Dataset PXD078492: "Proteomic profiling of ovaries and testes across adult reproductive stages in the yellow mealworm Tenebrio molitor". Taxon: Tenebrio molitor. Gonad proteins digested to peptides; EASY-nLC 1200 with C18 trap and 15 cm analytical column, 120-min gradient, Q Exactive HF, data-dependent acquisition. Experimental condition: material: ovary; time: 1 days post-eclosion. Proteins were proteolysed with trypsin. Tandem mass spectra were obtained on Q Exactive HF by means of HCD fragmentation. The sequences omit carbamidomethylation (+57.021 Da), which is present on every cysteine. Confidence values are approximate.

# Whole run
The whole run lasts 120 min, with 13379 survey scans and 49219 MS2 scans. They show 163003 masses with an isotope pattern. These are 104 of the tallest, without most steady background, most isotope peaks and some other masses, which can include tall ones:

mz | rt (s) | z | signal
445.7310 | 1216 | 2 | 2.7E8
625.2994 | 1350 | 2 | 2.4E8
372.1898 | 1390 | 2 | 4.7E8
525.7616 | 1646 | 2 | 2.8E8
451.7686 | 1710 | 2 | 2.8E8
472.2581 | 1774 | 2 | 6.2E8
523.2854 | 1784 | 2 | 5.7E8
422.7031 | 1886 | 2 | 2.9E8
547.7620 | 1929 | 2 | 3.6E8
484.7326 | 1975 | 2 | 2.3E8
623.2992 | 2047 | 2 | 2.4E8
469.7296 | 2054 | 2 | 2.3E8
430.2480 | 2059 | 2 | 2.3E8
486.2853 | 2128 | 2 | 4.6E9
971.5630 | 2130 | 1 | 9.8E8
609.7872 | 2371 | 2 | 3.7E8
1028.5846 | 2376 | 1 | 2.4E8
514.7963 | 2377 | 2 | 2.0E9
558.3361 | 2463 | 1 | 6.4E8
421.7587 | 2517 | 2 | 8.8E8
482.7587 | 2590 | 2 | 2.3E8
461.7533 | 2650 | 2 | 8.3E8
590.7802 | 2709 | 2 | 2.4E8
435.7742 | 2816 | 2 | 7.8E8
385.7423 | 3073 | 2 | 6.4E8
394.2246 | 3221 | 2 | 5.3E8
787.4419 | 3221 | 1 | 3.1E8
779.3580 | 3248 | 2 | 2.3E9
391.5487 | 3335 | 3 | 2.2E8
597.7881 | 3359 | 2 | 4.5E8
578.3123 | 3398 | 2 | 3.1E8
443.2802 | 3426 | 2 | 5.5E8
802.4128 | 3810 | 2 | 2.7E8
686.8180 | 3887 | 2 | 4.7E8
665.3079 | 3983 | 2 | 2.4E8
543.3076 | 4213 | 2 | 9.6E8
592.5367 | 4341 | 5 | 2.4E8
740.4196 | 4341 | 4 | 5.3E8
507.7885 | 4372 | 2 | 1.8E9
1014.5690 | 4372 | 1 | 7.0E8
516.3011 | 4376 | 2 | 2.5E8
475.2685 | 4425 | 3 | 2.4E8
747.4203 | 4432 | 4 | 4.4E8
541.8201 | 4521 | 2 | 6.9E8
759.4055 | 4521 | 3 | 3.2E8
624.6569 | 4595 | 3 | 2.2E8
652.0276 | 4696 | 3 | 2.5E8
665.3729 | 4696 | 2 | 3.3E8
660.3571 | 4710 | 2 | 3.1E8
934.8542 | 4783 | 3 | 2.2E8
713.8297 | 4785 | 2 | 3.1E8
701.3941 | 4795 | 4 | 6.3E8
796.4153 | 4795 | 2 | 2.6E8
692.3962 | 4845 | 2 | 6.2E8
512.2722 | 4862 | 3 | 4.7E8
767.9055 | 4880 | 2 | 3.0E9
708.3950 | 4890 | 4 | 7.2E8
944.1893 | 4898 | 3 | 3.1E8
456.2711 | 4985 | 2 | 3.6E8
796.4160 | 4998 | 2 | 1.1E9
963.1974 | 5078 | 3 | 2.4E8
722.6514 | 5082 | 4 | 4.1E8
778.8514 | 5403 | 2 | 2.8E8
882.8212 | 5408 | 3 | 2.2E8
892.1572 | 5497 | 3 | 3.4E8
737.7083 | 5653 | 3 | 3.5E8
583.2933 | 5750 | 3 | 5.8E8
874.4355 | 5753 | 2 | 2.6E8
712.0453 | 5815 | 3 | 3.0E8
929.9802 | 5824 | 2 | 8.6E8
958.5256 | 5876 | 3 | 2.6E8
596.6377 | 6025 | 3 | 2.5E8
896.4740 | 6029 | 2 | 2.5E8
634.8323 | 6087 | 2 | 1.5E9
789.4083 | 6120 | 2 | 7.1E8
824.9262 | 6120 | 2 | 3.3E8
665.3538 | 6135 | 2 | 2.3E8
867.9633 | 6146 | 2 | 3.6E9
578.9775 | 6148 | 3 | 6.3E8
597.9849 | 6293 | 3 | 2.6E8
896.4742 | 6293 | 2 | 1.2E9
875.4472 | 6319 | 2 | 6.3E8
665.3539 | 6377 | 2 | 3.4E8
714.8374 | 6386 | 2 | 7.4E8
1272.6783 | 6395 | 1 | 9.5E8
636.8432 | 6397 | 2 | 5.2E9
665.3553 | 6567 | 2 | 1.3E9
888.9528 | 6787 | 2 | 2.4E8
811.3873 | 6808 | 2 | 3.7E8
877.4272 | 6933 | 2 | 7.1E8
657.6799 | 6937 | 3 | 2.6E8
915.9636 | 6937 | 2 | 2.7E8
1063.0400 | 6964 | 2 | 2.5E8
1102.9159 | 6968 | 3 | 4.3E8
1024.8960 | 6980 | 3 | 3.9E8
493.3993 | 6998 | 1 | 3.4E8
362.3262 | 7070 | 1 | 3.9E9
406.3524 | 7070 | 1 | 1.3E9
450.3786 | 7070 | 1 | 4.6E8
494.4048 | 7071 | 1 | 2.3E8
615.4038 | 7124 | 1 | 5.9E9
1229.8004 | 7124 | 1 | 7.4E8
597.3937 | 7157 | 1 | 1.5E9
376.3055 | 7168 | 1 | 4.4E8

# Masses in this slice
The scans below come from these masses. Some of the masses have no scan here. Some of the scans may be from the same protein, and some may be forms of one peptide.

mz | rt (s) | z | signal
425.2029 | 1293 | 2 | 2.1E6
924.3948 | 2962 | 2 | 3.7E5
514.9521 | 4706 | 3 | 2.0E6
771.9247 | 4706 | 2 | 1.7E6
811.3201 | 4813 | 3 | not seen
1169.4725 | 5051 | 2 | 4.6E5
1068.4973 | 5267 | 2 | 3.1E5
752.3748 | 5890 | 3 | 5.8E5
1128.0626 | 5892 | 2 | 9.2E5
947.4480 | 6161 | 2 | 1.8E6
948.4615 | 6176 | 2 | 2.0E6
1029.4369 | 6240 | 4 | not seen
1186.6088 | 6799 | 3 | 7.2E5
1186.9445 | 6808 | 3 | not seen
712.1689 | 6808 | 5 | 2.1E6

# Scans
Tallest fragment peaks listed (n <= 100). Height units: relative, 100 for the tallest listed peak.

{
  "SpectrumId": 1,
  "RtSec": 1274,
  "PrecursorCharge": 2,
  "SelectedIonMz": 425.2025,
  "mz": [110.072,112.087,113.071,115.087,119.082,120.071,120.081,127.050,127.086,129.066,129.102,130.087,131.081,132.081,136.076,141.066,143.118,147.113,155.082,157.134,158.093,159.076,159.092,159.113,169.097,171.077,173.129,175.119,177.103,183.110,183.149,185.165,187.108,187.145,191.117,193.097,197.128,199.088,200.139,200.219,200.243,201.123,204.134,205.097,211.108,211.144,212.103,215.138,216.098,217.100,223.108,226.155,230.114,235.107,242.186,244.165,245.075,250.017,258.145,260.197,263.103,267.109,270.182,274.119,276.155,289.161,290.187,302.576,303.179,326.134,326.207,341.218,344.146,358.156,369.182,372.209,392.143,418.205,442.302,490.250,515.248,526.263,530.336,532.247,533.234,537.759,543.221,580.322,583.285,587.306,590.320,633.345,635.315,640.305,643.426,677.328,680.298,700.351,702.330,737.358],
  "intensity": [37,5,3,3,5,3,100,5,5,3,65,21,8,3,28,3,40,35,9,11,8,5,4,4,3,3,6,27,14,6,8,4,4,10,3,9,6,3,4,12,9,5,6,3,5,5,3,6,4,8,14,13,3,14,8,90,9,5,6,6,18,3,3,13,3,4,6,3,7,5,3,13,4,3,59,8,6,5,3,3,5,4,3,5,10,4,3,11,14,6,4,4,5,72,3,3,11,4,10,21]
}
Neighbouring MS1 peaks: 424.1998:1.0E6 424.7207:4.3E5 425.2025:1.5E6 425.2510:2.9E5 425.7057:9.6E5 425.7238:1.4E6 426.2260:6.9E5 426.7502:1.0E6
Fragment matches: 147.113 (y1), 244.165 (y2), 587.306 (y5), 702.330 (y6), 263.103 (b2), 392.143 (b3), 129.102 (y1-H2O), 130.087 (y1-NH3), 226.155 (y2-H2O), 235.107 (a2), 326.134 (int. DEV-H2O), 344.146 (int. DEV), 120.081 (imm F)
Proposed sequence: FDEVDPK
Match probability: 70%

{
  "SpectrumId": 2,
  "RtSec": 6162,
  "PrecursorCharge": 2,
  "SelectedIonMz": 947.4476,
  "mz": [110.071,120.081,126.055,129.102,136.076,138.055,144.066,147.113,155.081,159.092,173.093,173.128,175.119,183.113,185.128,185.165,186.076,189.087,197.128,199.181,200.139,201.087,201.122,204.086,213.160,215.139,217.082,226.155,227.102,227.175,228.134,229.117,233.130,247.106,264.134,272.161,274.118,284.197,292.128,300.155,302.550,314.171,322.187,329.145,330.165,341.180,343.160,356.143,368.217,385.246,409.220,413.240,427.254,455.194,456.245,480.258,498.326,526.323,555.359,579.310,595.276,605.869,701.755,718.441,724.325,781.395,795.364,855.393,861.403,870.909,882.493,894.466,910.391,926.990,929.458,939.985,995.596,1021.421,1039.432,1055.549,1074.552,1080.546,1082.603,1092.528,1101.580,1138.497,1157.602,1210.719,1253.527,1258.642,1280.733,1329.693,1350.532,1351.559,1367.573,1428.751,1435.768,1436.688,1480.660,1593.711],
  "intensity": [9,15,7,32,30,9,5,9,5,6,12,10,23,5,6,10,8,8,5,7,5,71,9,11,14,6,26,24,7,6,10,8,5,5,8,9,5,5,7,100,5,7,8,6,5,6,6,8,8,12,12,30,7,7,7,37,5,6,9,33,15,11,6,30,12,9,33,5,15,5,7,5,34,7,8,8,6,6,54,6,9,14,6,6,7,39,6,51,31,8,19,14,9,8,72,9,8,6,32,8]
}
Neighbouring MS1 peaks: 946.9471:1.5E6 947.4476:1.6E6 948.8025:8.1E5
Fragment matches: 175.119 (y1), 322.187 (y2), 409.220 (y3), 480.258 (y4), 724.325 (y6), 795.364 (y7), 910.391 (y8), 1039.432 (y9), 1138.497 (y10), 1253.527 (y11), 1367.573 (y12), 1480.660 (y13), 201.087 (b2), 300.155 (b3), 413.240 (b4), 526.323 (b5), 1021.421 (y9-H2O), 1350.532 (y12-NH3), 173.093 (a2), 272.161 (a3), 385.246 (a4), 498.326 (a5), 185.165 (int. VL-CO), 199.181 (int. LL-CO), 200.139 (int. LN-CO), 201.122 (int. EV-CO), 213.160 (int. VL), 227.175 (int. LL), 228.134 (int. LN), 229.117 (int. EV), 329.145 (int. NDV), 343.160 (int. LND), 456.245 (int. LLND), 120.081 (imm F)
Proposed sequence: AEVLLNDVEDAEDASFR at M+1
Match probability: 99%

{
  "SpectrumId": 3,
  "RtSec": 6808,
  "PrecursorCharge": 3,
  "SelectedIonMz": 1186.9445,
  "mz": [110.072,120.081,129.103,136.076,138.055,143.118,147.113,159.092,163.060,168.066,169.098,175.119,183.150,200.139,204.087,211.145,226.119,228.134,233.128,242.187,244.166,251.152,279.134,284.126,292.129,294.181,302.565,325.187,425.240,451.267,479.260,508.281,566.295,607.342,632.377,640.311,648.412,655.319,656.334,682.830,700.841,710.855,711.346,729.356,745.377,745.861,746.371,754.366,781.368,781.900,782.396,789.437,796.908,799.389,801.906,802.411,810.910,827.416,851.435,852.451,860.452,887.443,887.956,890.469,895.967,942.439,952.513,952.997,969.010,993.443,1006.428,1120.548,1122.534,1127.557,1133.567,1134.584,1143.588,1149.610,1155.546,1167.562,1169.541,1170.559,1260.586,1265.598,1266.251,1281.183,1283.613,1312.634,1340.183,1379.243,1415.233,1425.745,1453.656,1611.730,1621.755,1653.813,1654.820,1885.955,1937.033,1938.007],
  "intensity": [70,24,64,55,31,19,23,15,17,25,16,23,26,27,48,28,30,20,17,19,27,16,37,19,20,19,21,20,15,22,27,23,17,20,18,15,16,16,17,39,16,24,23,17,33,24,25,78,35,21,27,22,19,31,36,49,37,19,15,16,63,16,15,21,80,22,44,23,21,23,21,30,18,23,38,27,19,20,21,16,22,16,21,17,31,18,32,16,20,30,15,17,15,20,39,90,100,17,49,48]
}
Fragment matches: 147.113 (y1), 244.166 (y2), 648.412 (y5), 1149.610 (y9), 1653.813 (y13), 827.416 (y13²⁺), 1937.033 (y16), 969.010 (y16²⁺), 479.260 (b4), 566.295 (b5), 729.356 (b6), 1127.557 (b10), 1283.613 (b12), 710.855 (b13²⁺), 754.366 (b14²⁺), 810.910 (b15²⁺), 860.452 (b16²⁺), 895.967 (b17²⁺), 952.513 (b18²⁺), 129.103 (y1-H2O), 711.346 (b6-H2O), 1167.562 (b11-NH3), 745.377 (b14-H2O²⁺), 745.861 (b14-NH3²⁺), 801.906 (b15-H2O²⁺), 802.411 (b15-NH3²⁺), 851.435 (b16-H2O²⁺), 887.443 (b17-NH3²⁺), 1885.955 (b18-H2O), 451.267 (a4), 110.072 (imm H), 136.076 (imm Y), 159.092 (imm W), 1654.820 (y13 M+1)
Proposed sequence: IDLHSYNANVGVHSIVAIPYEDWSLDYIKPK at M+2
Match probability: 99%

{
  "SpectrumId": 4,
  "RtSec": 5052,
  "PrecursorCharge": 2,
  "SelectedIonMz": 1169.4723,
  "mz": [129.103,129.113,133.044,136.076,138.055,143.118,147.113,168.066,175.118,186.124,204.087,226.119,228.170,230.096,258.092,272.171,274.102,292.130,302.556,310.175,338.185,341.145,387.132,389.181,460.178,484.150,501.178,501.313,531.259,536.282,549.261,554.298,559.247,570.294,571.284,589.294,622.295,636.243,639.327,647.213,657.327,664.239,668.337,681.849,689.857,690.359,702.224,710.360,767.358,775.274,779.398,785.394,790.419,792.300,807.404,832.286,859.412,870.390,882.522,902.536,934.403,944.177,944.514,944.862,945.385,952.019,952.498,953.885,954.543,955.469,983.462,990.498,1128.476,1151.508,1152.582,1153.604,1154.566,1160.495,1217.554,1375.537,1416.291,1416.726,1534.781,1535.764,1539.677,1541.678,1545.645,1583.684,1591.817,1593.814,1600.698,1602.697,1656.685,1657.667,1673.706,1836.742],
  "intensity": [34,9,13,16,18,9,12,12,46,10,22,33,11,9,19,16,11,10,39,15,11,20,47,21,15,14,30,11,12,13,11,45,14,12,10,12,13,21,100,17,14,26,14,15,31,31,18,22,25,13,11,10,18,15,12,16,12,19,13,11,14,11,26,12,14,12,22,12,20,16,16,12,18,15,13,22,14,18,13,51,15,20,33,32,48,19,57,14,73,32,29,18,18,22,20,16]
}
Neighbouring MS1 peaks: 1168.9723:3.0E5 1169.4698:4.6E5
Fragment matches: 175.118 (y1), 338.185 (y2), 639.327 (y5), 710.360 (y6), 870.390 (y7), 1128.476 (y9), 1375.537 (y11), 1545.645 (y13), 1673.706 (y14), 1836.742 (y15), 258.092 (b2), 387.132 (b3), 501.178 (b4), 664.239 (b5), 792.300 (b6), 622.295 (y5-NH3), 636.243 (y10-NH3²⁺), 1656.685 (y14-NH3), 484.150 (b4-NH3), 647.213 (b5-NH3), 775.274 (b6-NH3), 832.286 (b7-NH3), 945.385 (b8-NH3), 133.044 (a1), 230.096 (a2), 226.119 (int. APG), 341.145 (int. PEN), 129.113 (imm R), 136.076 (imm Y)
Proposed sequence: CPENYQGLSCEECAPGFYR at M+1
Match probability: 99%

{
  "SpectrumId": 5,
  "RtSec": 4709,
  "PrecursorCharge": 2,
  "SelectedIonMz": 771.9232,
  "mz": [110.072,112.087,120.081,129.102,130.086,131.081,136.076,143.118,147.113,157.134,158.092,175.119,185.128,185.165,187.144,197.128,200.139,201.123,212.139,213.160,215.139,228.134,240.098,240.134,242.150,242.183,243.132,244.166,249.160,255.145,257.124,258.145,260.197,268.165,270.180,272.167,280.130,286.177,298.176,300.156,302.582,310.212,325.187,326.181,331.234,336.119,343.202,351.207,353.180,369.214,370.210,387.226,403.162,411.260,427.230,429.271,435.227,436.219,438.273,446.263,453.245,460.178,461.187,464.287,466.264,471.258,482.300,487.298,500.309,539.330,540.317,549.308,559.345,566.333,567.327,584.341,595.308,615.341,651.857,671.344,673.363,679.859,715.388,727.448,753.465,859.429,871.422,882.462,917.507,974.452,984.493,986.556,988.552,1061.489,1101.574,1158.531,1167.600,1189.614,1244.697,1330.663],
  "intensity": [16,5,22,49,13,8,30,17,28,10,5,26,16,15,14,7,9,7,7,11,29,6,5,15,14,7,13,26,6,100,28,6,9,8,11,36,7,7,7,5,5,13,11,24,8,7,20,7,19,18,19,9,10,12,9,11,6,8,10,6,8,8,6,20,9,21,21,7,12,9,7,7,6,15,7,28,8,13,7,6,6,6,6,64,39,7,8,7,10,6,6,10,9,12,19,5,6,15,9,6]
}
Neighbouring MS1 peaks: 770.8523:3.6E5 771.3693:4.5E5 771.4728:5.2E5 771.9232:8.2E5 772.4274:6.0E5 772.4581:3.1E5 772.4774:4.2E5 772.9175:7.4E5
Fragment matches: 147.113 (y1), 260.197 (y2), 331.234 (y3), 446.263 (y4), 559.345 (y5), 986.556 (y9), 1101.574 (y10), 615.341 (y11²⁺), 679.859 (y12²⁺), 715.388 (y13²⁺), 185.128 (b2), 871.422 (b8), 436.219 (b8²⁺), 984.493 (b9), 129.102 (y1-H2O), 130.086 (y1-NH3), 671.344 (y12-NH3²⁺), 157.134 (a2), 286.177 (a3)
Proposed sequence: LAEKDGQEILDAIK
Match probability: 90%

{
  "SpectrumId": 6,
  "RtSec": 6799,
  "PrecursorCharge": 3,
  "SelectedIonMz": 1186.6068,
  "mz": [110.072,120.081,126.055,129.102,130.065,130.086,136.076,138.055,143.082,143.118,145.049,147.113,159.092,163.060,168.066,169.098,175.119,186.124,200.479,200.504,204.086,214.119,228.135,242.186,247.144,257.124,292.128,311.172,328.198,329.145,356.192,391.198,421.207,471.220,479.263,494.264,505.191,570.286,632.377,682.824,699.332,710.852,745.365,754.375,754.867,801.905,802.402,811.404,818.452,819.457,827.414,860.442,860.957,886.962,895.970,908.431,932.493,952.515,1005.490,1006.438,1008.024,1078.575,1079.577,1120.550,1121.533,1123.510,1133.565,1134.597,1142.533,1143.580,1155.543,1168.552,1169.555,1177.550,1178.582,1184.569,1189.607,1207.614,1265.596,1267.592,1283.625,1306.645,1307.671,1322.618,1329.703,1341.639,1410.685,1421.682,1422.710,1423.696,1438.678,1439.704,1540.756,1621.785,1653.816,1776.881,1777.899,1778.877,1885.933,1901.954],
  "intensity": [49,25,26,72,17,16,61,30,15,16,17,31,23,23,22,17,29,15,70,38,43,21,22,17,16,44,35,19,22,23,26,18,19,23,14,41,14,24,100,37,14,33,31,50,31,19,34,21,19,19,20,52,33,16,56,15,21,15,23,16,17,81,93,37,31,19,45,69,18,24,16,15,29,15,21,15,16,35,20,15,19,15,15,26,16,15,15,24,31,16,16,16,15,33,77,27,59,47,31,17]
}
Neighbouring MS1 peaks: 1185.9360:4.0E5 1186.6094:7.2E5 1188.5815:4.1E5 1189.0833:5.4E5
Fragment matches: 147.113 (y1), 1653.816 (y13), 827.414 (y13²⁺), 479.263 (b4), 1184.569 (b11), 1283.625 (b12), 710.852 (b13²⁺), 754.375 (b14²⁺), 860.442 (b16²⁺), 895.970 (b17²⁺), 952.515 (b18²⁺), 129.102 (y1-H2O), 130.086 (y1-NH3), 745.365 (b14-H2O²⁺), 801.905 (b15-H2O²⁺), 802.402 (b15-NH3²⁺), 886.962 (b17-H2O²⁺), 505.191 (int. PYED), 110.072 (imm H), 136.076 (imm Y), 159.092 (imm W)
Proposed sequence: IDLHSYNANVGVHSIVAIPYEDWSLDYIKPK at M+1
Match probability: 85%

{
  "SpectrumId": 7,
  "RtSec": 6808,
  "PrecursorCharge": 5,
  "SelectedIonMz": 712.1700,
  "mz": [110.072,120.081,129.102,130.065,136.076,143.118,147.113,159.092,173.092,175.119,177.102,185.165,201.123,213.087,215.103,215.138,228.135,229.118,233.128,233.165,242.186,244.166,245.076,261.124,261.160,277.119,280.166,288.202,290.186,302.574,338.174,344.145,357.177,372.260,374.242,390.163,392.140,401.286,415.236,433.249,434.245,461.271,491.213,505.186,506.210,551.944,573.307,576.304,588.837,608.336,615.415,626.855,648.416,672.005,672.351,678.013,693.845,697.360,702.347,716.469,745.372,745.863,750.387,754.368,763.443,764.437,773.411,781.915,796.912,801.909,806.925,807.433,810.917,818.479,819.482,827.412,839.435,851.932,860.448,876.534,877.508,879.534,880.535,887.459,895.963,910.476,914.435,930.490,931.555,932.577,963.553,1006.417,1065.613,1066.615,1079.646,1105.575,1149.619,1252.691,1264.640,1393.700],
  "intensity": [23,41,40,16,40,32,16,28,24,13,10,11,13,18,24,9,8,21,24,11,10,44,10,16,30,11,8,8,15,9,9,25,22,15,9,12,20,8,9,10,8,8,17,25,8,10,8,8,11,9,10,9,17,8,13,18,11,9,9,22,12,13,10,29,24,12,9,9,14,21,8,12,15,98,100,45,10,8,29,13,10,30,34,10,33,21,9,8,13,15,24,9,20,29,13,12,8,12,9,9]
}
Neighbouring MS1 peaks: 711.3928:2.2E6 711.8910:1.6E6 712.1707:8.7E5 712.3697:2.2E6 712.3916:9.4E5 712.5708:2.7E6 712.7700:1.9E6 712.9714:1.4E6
Fragment matches: 147.113 (y1), 244.166 (y2), 372.260 (y3), 648.416 (y5), 763.443 (y6), 963.553 (y8), 1149.619 (y9), 1264.640 (y10), 1393.700 (y11), 697.360 (y11²⁺), 827.412 (y13²⁺), 551.944 (y13³⁺), 229.118 (b2), 914.435 (b8), 754.368 (b14²⁺), 810.917 (b15²⁺), 860.448 (b16²⁺), 895.963 (b17²⁺), 129.102 (y1-H2O), 910.476 (y15-H2O²⁺), 702.347 (b13-NH3²⁺), 745.372 (b14-H2O²⁺), 745.863 (b14-NH3²⁺), 801.909 (b15-H2O²⁺), 851.932 (b16-NH3²⁺), 887.459 (b17-NH3²⁺), 201.123 (a2), 390.163 (int. PYE), 110.072 (imm H), 136.076 (imm Y), 159.092 (imm W)
Proposed sequence: IDLHSYNANVGVHSIVAIPYEDWSLDYIKPK
Match probability: 99%
Likely interfering peptide: LDQWYTTILLR/2 at m/z 711.39, with 175.119 (y1), 288.202 (y2), 357.177 (b3), 401.286 (y3), 615.415 (y5), 716.469 (y6), 879.534 (y7), 1065.613 (y8)

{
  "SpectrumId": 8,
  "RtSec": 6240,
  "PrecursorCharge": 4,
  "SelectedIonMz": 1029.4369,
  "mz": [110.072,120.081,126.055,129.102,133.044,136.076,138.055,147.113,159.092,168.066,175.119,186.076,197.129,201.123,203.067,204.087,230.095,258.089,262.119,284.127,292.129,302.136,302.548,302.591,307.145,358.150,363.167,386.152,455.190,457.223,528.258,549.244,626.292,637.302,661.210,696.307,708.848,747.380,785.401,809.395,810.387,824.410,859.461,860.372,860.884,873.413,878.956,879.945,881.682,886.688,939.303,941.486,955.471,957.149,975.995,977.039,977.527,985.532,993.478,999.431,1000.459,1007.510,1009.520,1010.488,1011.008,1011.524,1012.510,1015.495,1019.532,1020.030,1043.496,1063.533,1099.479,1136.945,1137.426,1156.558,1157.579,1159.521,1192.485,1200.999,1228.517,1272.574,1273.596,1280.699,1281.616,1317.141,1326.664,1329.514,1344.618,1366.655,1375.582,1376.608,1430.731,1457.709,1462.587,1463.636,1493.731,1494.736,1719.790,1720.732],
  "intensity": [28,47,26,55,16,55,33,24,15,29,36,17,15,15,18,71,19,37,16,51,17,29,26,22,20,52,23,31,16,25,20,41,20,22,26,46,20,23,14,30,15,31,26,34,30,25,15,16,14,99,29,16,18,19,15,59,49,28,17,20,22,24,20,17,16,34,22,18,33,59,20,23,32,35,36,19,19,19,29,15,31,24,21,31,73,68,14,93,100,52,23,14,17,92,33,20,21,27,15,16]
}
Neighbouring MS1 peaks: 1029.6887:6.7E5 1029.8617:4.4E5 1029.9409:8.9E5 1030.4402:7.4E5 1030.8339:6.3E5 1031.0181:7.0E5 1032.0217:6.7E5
Fragment matches: 147.113 (y1), 307.145 (y2), 549.244 (y5), 696.307 (y6), 824.410 (y7), 1099.479 (y9), 1228.517 (y10), 1375.582 (y11), 1462.587 (y12), 860.372 (y15²⁺), 999.431 (y17²⁺), 1136.945 (y19²⁺), 1200.999 (y20²⁺), 1329.514 (y22²⁺), 886.688 (y22³⁺), 203.067 (b2), 302.136 (b3), 1015.495 (b10), 1273.596 (b13), 637.302 (b13²⁺), 1344.618 (b14), 1457.709 (b15), 129.102 (y1-H2O), 1192.485 (y20-NH3²⁺), 284.127 (b3-H2O), 262.119 (int. FGG), 386.152 (int. PCQ), 661.210 (int. PCQCD), 110.072 (imm H), 120.081 (imm F), 133.044 (imm C(cam)), 136.076 (imm Y)
Proposed sequence: DSVFSITAGHNSGALPCQCDYDGSLSFECDKFGGQCK
Match probability: 99%

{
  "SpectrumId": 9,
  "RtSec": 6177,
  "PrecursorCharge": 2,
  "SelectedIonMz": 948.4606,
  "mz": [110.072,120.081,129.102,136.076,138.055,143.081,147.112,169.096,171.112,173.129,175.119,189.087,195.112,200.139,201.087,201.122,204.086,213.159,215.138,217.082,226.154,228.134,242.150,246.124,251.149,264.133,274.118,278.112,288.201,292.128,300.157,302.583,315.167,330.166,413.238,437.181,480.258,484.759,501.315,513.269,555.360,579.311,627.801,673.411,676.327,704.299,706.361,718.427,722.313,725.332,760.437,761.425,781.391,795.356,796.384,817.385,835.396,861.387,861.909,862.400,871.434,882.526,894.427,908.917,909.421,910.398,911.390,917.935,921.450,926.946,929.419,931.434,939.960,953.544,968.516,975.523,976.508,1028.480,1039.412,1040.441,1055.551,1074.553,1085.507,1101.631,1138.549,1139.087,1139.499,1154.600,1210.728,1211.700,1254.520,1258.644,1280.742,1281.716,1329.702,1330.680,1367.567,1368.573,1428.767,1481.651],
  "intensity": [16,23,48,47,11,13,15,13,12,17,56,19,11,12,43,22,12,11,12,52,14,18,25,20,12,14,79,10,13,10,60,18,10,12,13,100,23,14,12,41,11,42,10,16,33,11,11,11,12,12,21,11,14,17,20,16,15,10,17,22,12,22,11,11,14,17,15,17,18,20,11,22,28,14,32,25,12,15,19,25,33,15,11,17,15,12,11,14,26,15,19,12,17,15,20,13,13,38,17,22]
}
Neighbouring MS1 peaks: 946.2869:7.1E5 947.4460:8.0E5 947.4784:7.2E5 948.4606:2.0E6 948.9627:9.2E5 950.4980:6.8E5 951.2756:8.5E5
Fragment matches: 175.119 (y1), 480.258 (y4), 795.356 (y7), 910.398 (y8), 1039.412 (y9), 1367.567 (y12), 201.087 (b2), 300.157 (b3), 413.238 (b4), 120.081 (imm F), 1368.573 (y12 M+1)
Proposed sequence: AEVLLNDVEDAEDASFR at M+3
Match probability: 40%
Other candidates: AEVLLN(deam)DVEDAEDASFR at M+2 (35%)

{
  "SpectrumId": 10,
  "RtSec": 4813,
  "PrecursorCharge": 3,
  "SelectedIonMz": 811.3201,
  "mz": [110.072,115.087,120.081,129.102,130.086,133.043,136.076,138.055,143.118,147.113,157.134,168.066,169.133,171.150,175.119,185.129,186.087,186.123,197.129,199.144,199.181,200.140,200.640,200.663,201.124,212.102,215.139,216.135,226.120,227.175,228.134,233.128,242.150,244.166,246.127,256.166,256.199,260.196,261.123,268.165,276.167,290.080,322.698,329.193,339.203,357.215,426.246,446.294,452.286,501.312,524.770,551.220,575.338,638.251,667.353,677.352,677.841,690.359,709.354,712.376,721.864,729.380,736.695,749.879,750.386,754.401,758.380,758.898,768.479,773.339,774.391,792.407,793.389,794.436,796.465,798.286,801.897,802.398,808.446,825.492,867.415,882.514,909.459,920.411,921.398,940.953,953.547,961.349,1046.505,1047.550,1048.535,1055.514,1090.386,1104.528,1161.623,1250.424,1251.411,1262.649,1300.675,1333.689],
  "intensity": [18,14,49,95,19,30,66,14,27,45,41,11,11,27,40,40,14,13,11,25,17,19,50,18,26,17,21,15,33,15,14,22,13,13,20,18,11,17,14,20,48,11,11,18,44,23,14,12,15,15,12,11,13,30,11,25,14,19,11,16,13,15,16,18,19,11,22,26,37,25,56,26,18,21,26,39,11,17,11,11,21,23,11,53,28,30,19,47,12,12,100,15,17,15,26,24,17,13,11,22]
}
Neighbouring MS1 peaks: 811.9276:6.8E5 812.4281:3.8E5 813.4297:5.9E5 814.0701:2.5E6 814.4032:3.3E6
Fragment matches: 175.119 (y1), 276.167 (y2), 551.220 (y4), 638.251 (y5), 798.286 (y6), 961.349 (y7), 1090.386 (y8), 1250.424 (y9), 773.339 (b7), 920.411 (b8), 261.123 (b5-H2O²⁺), 133.043 (a1), 246.127 (a2), 242.150 (int. LAG), 110.072 (imm H), 120.081 (imm F), 136.076 (imm Y)
Proposed sequence: CLAGHYAFPYCEYCSCDTR at M+2
Match probability: 99%

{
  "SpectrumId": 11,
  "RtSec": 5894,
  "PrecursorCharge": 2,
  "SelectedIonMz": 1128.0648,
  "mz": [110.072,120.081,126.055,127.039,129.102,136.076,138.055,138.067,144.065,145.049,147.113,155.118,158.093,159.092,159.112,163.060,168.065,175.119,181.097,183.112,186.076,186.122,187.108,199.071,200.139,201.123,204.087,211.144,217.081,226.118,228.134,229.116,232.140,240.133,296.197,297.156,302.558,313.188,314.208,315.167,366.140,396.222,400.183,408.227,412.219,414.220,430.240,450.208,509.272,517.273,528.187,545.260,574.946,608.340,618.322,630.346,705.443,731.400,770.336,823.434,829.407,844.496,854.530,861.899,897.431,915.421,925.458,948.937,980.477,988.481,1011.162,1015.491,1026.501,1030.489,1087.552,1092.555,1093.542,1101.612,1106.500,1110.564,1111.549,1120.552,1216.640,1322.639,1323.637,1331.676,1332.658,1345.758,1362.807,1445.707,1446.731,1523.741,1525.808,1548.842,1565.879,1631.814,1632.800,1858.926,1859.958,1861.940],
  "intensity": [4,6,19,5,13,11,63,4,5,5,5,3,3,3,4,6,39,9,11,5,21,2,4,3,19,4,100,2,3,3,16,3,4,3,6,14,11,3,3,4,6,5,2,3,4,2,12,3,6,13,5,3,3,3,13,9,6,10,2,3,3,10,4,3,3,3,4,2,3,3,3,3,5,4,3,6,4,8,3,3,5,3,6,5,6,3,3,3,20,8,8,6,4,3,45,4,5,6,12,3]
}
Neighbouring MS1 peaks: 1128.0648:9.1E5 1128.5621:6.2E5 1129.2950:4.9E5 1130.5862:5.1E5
Fragment matches: 147.113 (y1), 408.227 (y3), 509.272 (y4), 608.340 (y5), 823.434 (y7), 412.219 (y7²⁺), 201.123 (b2), 314.208 (b3), 854.530 (b8), 129.102 (y1-H2O), 183.112 (b2-H2O), 296.197 (b3-H2O), 138.055 (oxonium HexNAc fragment), 144.065 (oxonium HexNAc fragment), 168.065 (oxonium HexNAc-2H2O), 186.076 (oxonium HexNAc-H2O), 204.087 (oxonium HexNAc), 366.140 (oxonium HexHexNAc), 528.187 (oxonium Hex2HexNAc), 1362.807 (Y0), 1565.879 (Y1), 297.156 (int. TNV-H2O), 315.167 (int. TNV), 120.081 (imm F)
Proposed sequence: VTLLLTN(HexNAc2Hex3)VTNFK
Match probability: 90%

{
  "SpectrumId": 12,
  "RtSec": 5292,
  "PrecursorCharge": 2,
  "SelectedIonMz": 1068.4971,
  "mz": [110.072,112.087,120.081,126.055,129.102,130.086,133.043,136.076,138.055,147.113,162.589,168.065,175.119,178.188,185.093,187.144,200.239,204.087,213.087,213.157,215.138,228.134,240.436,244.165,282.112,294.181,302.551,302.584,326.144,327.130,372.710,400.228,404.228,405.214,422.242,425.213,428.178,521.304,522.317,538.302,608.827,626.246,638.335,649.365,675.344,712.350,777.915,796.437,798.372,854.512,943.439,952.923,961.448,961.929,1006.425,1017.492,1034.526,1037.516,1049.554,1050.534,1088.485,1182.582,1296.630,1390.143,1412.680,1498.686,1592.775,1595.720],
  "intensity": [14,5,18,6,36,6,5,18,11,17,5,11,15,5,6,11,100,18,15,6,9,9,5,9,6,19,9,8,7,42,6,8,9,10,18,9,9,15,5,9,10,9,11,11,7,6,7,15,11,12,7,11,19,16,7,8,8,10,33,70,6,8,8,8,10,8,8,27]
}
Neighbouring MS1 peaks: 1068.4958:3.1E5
Fragment matches: 147.113 (y1), 294.181 (y2), 422.242 (y3), 521.304 (y4), 649.365 (y5), 796.437 (y6), 1182.582 (y9), 1296.630 (y10), 1498.686 (y12), 1595.720 (y13), 798.372 (y13²⁺), 961.448 (y16²⁺), 215.138 (b2), 129.102 (y1-H2O), 130.086 (y1-NH3), 404.228 (y3-H2O), 405.214 (y3-NH3), 952.923 (y16-NH3²⁺), 187.144 (a2), 327.130 (int. PDN), 428.178 (int. TPDN), 626.246 (int. PDNPSD), 120.081 (imm F)
Proposed sequence: ITPDNPSDNEQEFQVQFK
Match probability: 99%

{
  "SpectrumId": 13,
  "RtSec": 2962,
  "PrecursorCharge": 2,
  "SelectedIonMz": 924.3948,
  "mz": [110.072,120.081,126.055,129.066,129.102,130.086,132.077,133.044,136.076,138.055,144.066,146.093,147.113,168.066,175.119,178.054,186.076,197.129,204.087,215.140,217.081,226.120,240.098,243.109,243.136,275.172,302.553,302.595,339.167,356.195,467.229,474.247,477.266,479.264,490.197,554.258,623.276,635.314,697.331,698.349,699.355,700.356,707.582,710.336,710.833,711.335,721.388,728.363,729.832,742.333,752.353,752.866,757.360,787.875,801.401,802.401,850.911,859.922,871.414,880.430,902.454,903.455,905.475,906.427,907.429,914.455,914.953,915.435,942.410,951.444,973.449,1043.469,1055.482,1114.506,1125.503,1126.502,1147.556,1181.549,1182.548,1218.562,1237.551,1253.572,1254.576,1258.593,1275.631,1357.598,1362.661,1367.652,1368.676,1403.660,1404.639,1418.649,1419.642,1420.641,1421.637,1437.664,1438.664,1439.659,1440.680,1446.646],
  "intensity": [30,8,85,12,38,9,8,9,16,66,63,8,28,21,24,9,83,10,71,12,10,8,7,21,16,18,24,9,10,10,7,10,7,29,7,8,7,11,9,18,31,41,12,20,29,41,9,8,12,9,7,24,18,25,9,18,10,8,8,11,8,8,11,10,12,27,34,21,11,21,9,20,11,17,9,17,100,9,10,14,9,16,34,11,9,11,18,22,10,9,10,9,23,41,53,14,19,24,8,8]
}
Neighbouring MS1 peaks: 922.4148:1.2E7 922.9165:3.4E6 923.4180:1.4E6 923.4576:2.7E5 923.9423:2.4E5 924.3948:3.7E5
Fragment matches: 147.113 (y1), 742.333 (y5), 942.410 (y7), 1043.469 (y8), 1114.506 (y9), 1357.598 (y11), 217.081 (b2), 490.197 (b4), 129.102 (y1-H2O), 130.086 (y1-NH3), 120.081 (imm F), 133.044 (imm C(cam))
Proposed sequence: TDICDQATAECFCKK at M+1
Match probability: 75%

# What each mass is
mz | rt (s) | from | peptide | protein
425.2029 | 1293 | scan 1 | FDEVDPK (uncertain) | Laminin subunit alpha (A0A8J6HHA1), if the peptide is right
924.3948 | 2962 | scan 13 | TDICDQATAECFCKK at M+1 (uncertain) | Laminin subunit alpha (A0A8J6HHA1), if the peptide is right
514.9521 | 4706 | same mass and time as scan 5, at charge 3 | LAEKDGQEILDAIK | Laminin subunit alpha (A0A8J6HHA1)
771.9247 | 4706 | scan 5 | LAEKDGQEILDAIK | Laminin subunit alpha (A0A8J6HHA1)
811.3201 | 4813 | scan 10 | CLAGHYAFPYCEYCSCDTR at M+2 | Laminin subunit alpha (A0A8J6HHA1)
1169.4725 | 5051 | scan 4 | CPENYQGLSCEECAPGFYR at M+1 | Laminin subunit alpha (A0A8J6HHA1)
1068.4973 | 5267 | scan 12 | ITPDNPSDNEQEFQVQFK | Laminin subunit alpha (A0A8J6HHA1)
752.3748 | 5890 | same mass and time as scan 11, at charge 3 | VTLLLTN(HexNAc2Hex3)VTNFK | Laminin subunit alpha (A0A8J6HHA1)
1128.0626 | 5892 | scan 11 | VTLLLTN(HexNAc2Hex3)VTNFK | Laminin subunit alpha (A0A8J6HHA1)
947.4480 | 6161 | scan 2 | AEVLLNDVEDAEDASFR at M+1 | Laminin subunit alpha (A0A8J6HHA1)
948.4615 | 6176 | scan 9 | AEVLLNDVEDAEDASFR at M+3 (only a guess) | Laminin subunit alpha (A0A8J6HHA1), if the peptide is right
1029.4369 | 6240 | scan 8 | DSVFSITAGHNSGALPCQCDYDGSLSFECDKFGGQCK | Laminin subunit alpha (A0A8J6HHA1)
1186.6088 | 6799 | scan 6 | IDLHSYNANVGVHSIVAIPYEDWSLDYIKPK at M+1 | Laminin subunit alpha (A0A8J6HHA1)
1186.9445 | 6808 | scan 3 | IDLHSYNANVGVHSIVAIPYEDWSLDYIKPK at M+2 | Laminin subunit alpha (A0A8J6HHA1)
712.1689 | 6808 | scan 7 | IDLHSYNANVGVHSIVAIPYEDWSLDYIKPK | Laminin subunit alpha (A0A8J6HHA1)

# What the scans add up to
- Scans 2, 3, 4, 5, 6, 7, 8, 10, 11 and 12: 8 peptides of Laminin subunit alpha (GEV33_008053, A0A8J6HHA1). These scans cover residues 957-974, 1185-1215, 1401-1437, 1542-1560, 1818-1836, 2256-2272, 2293-2306 and 2324-2335 of its 2384 residues. Scans 1, 9 and 13 may belong here too.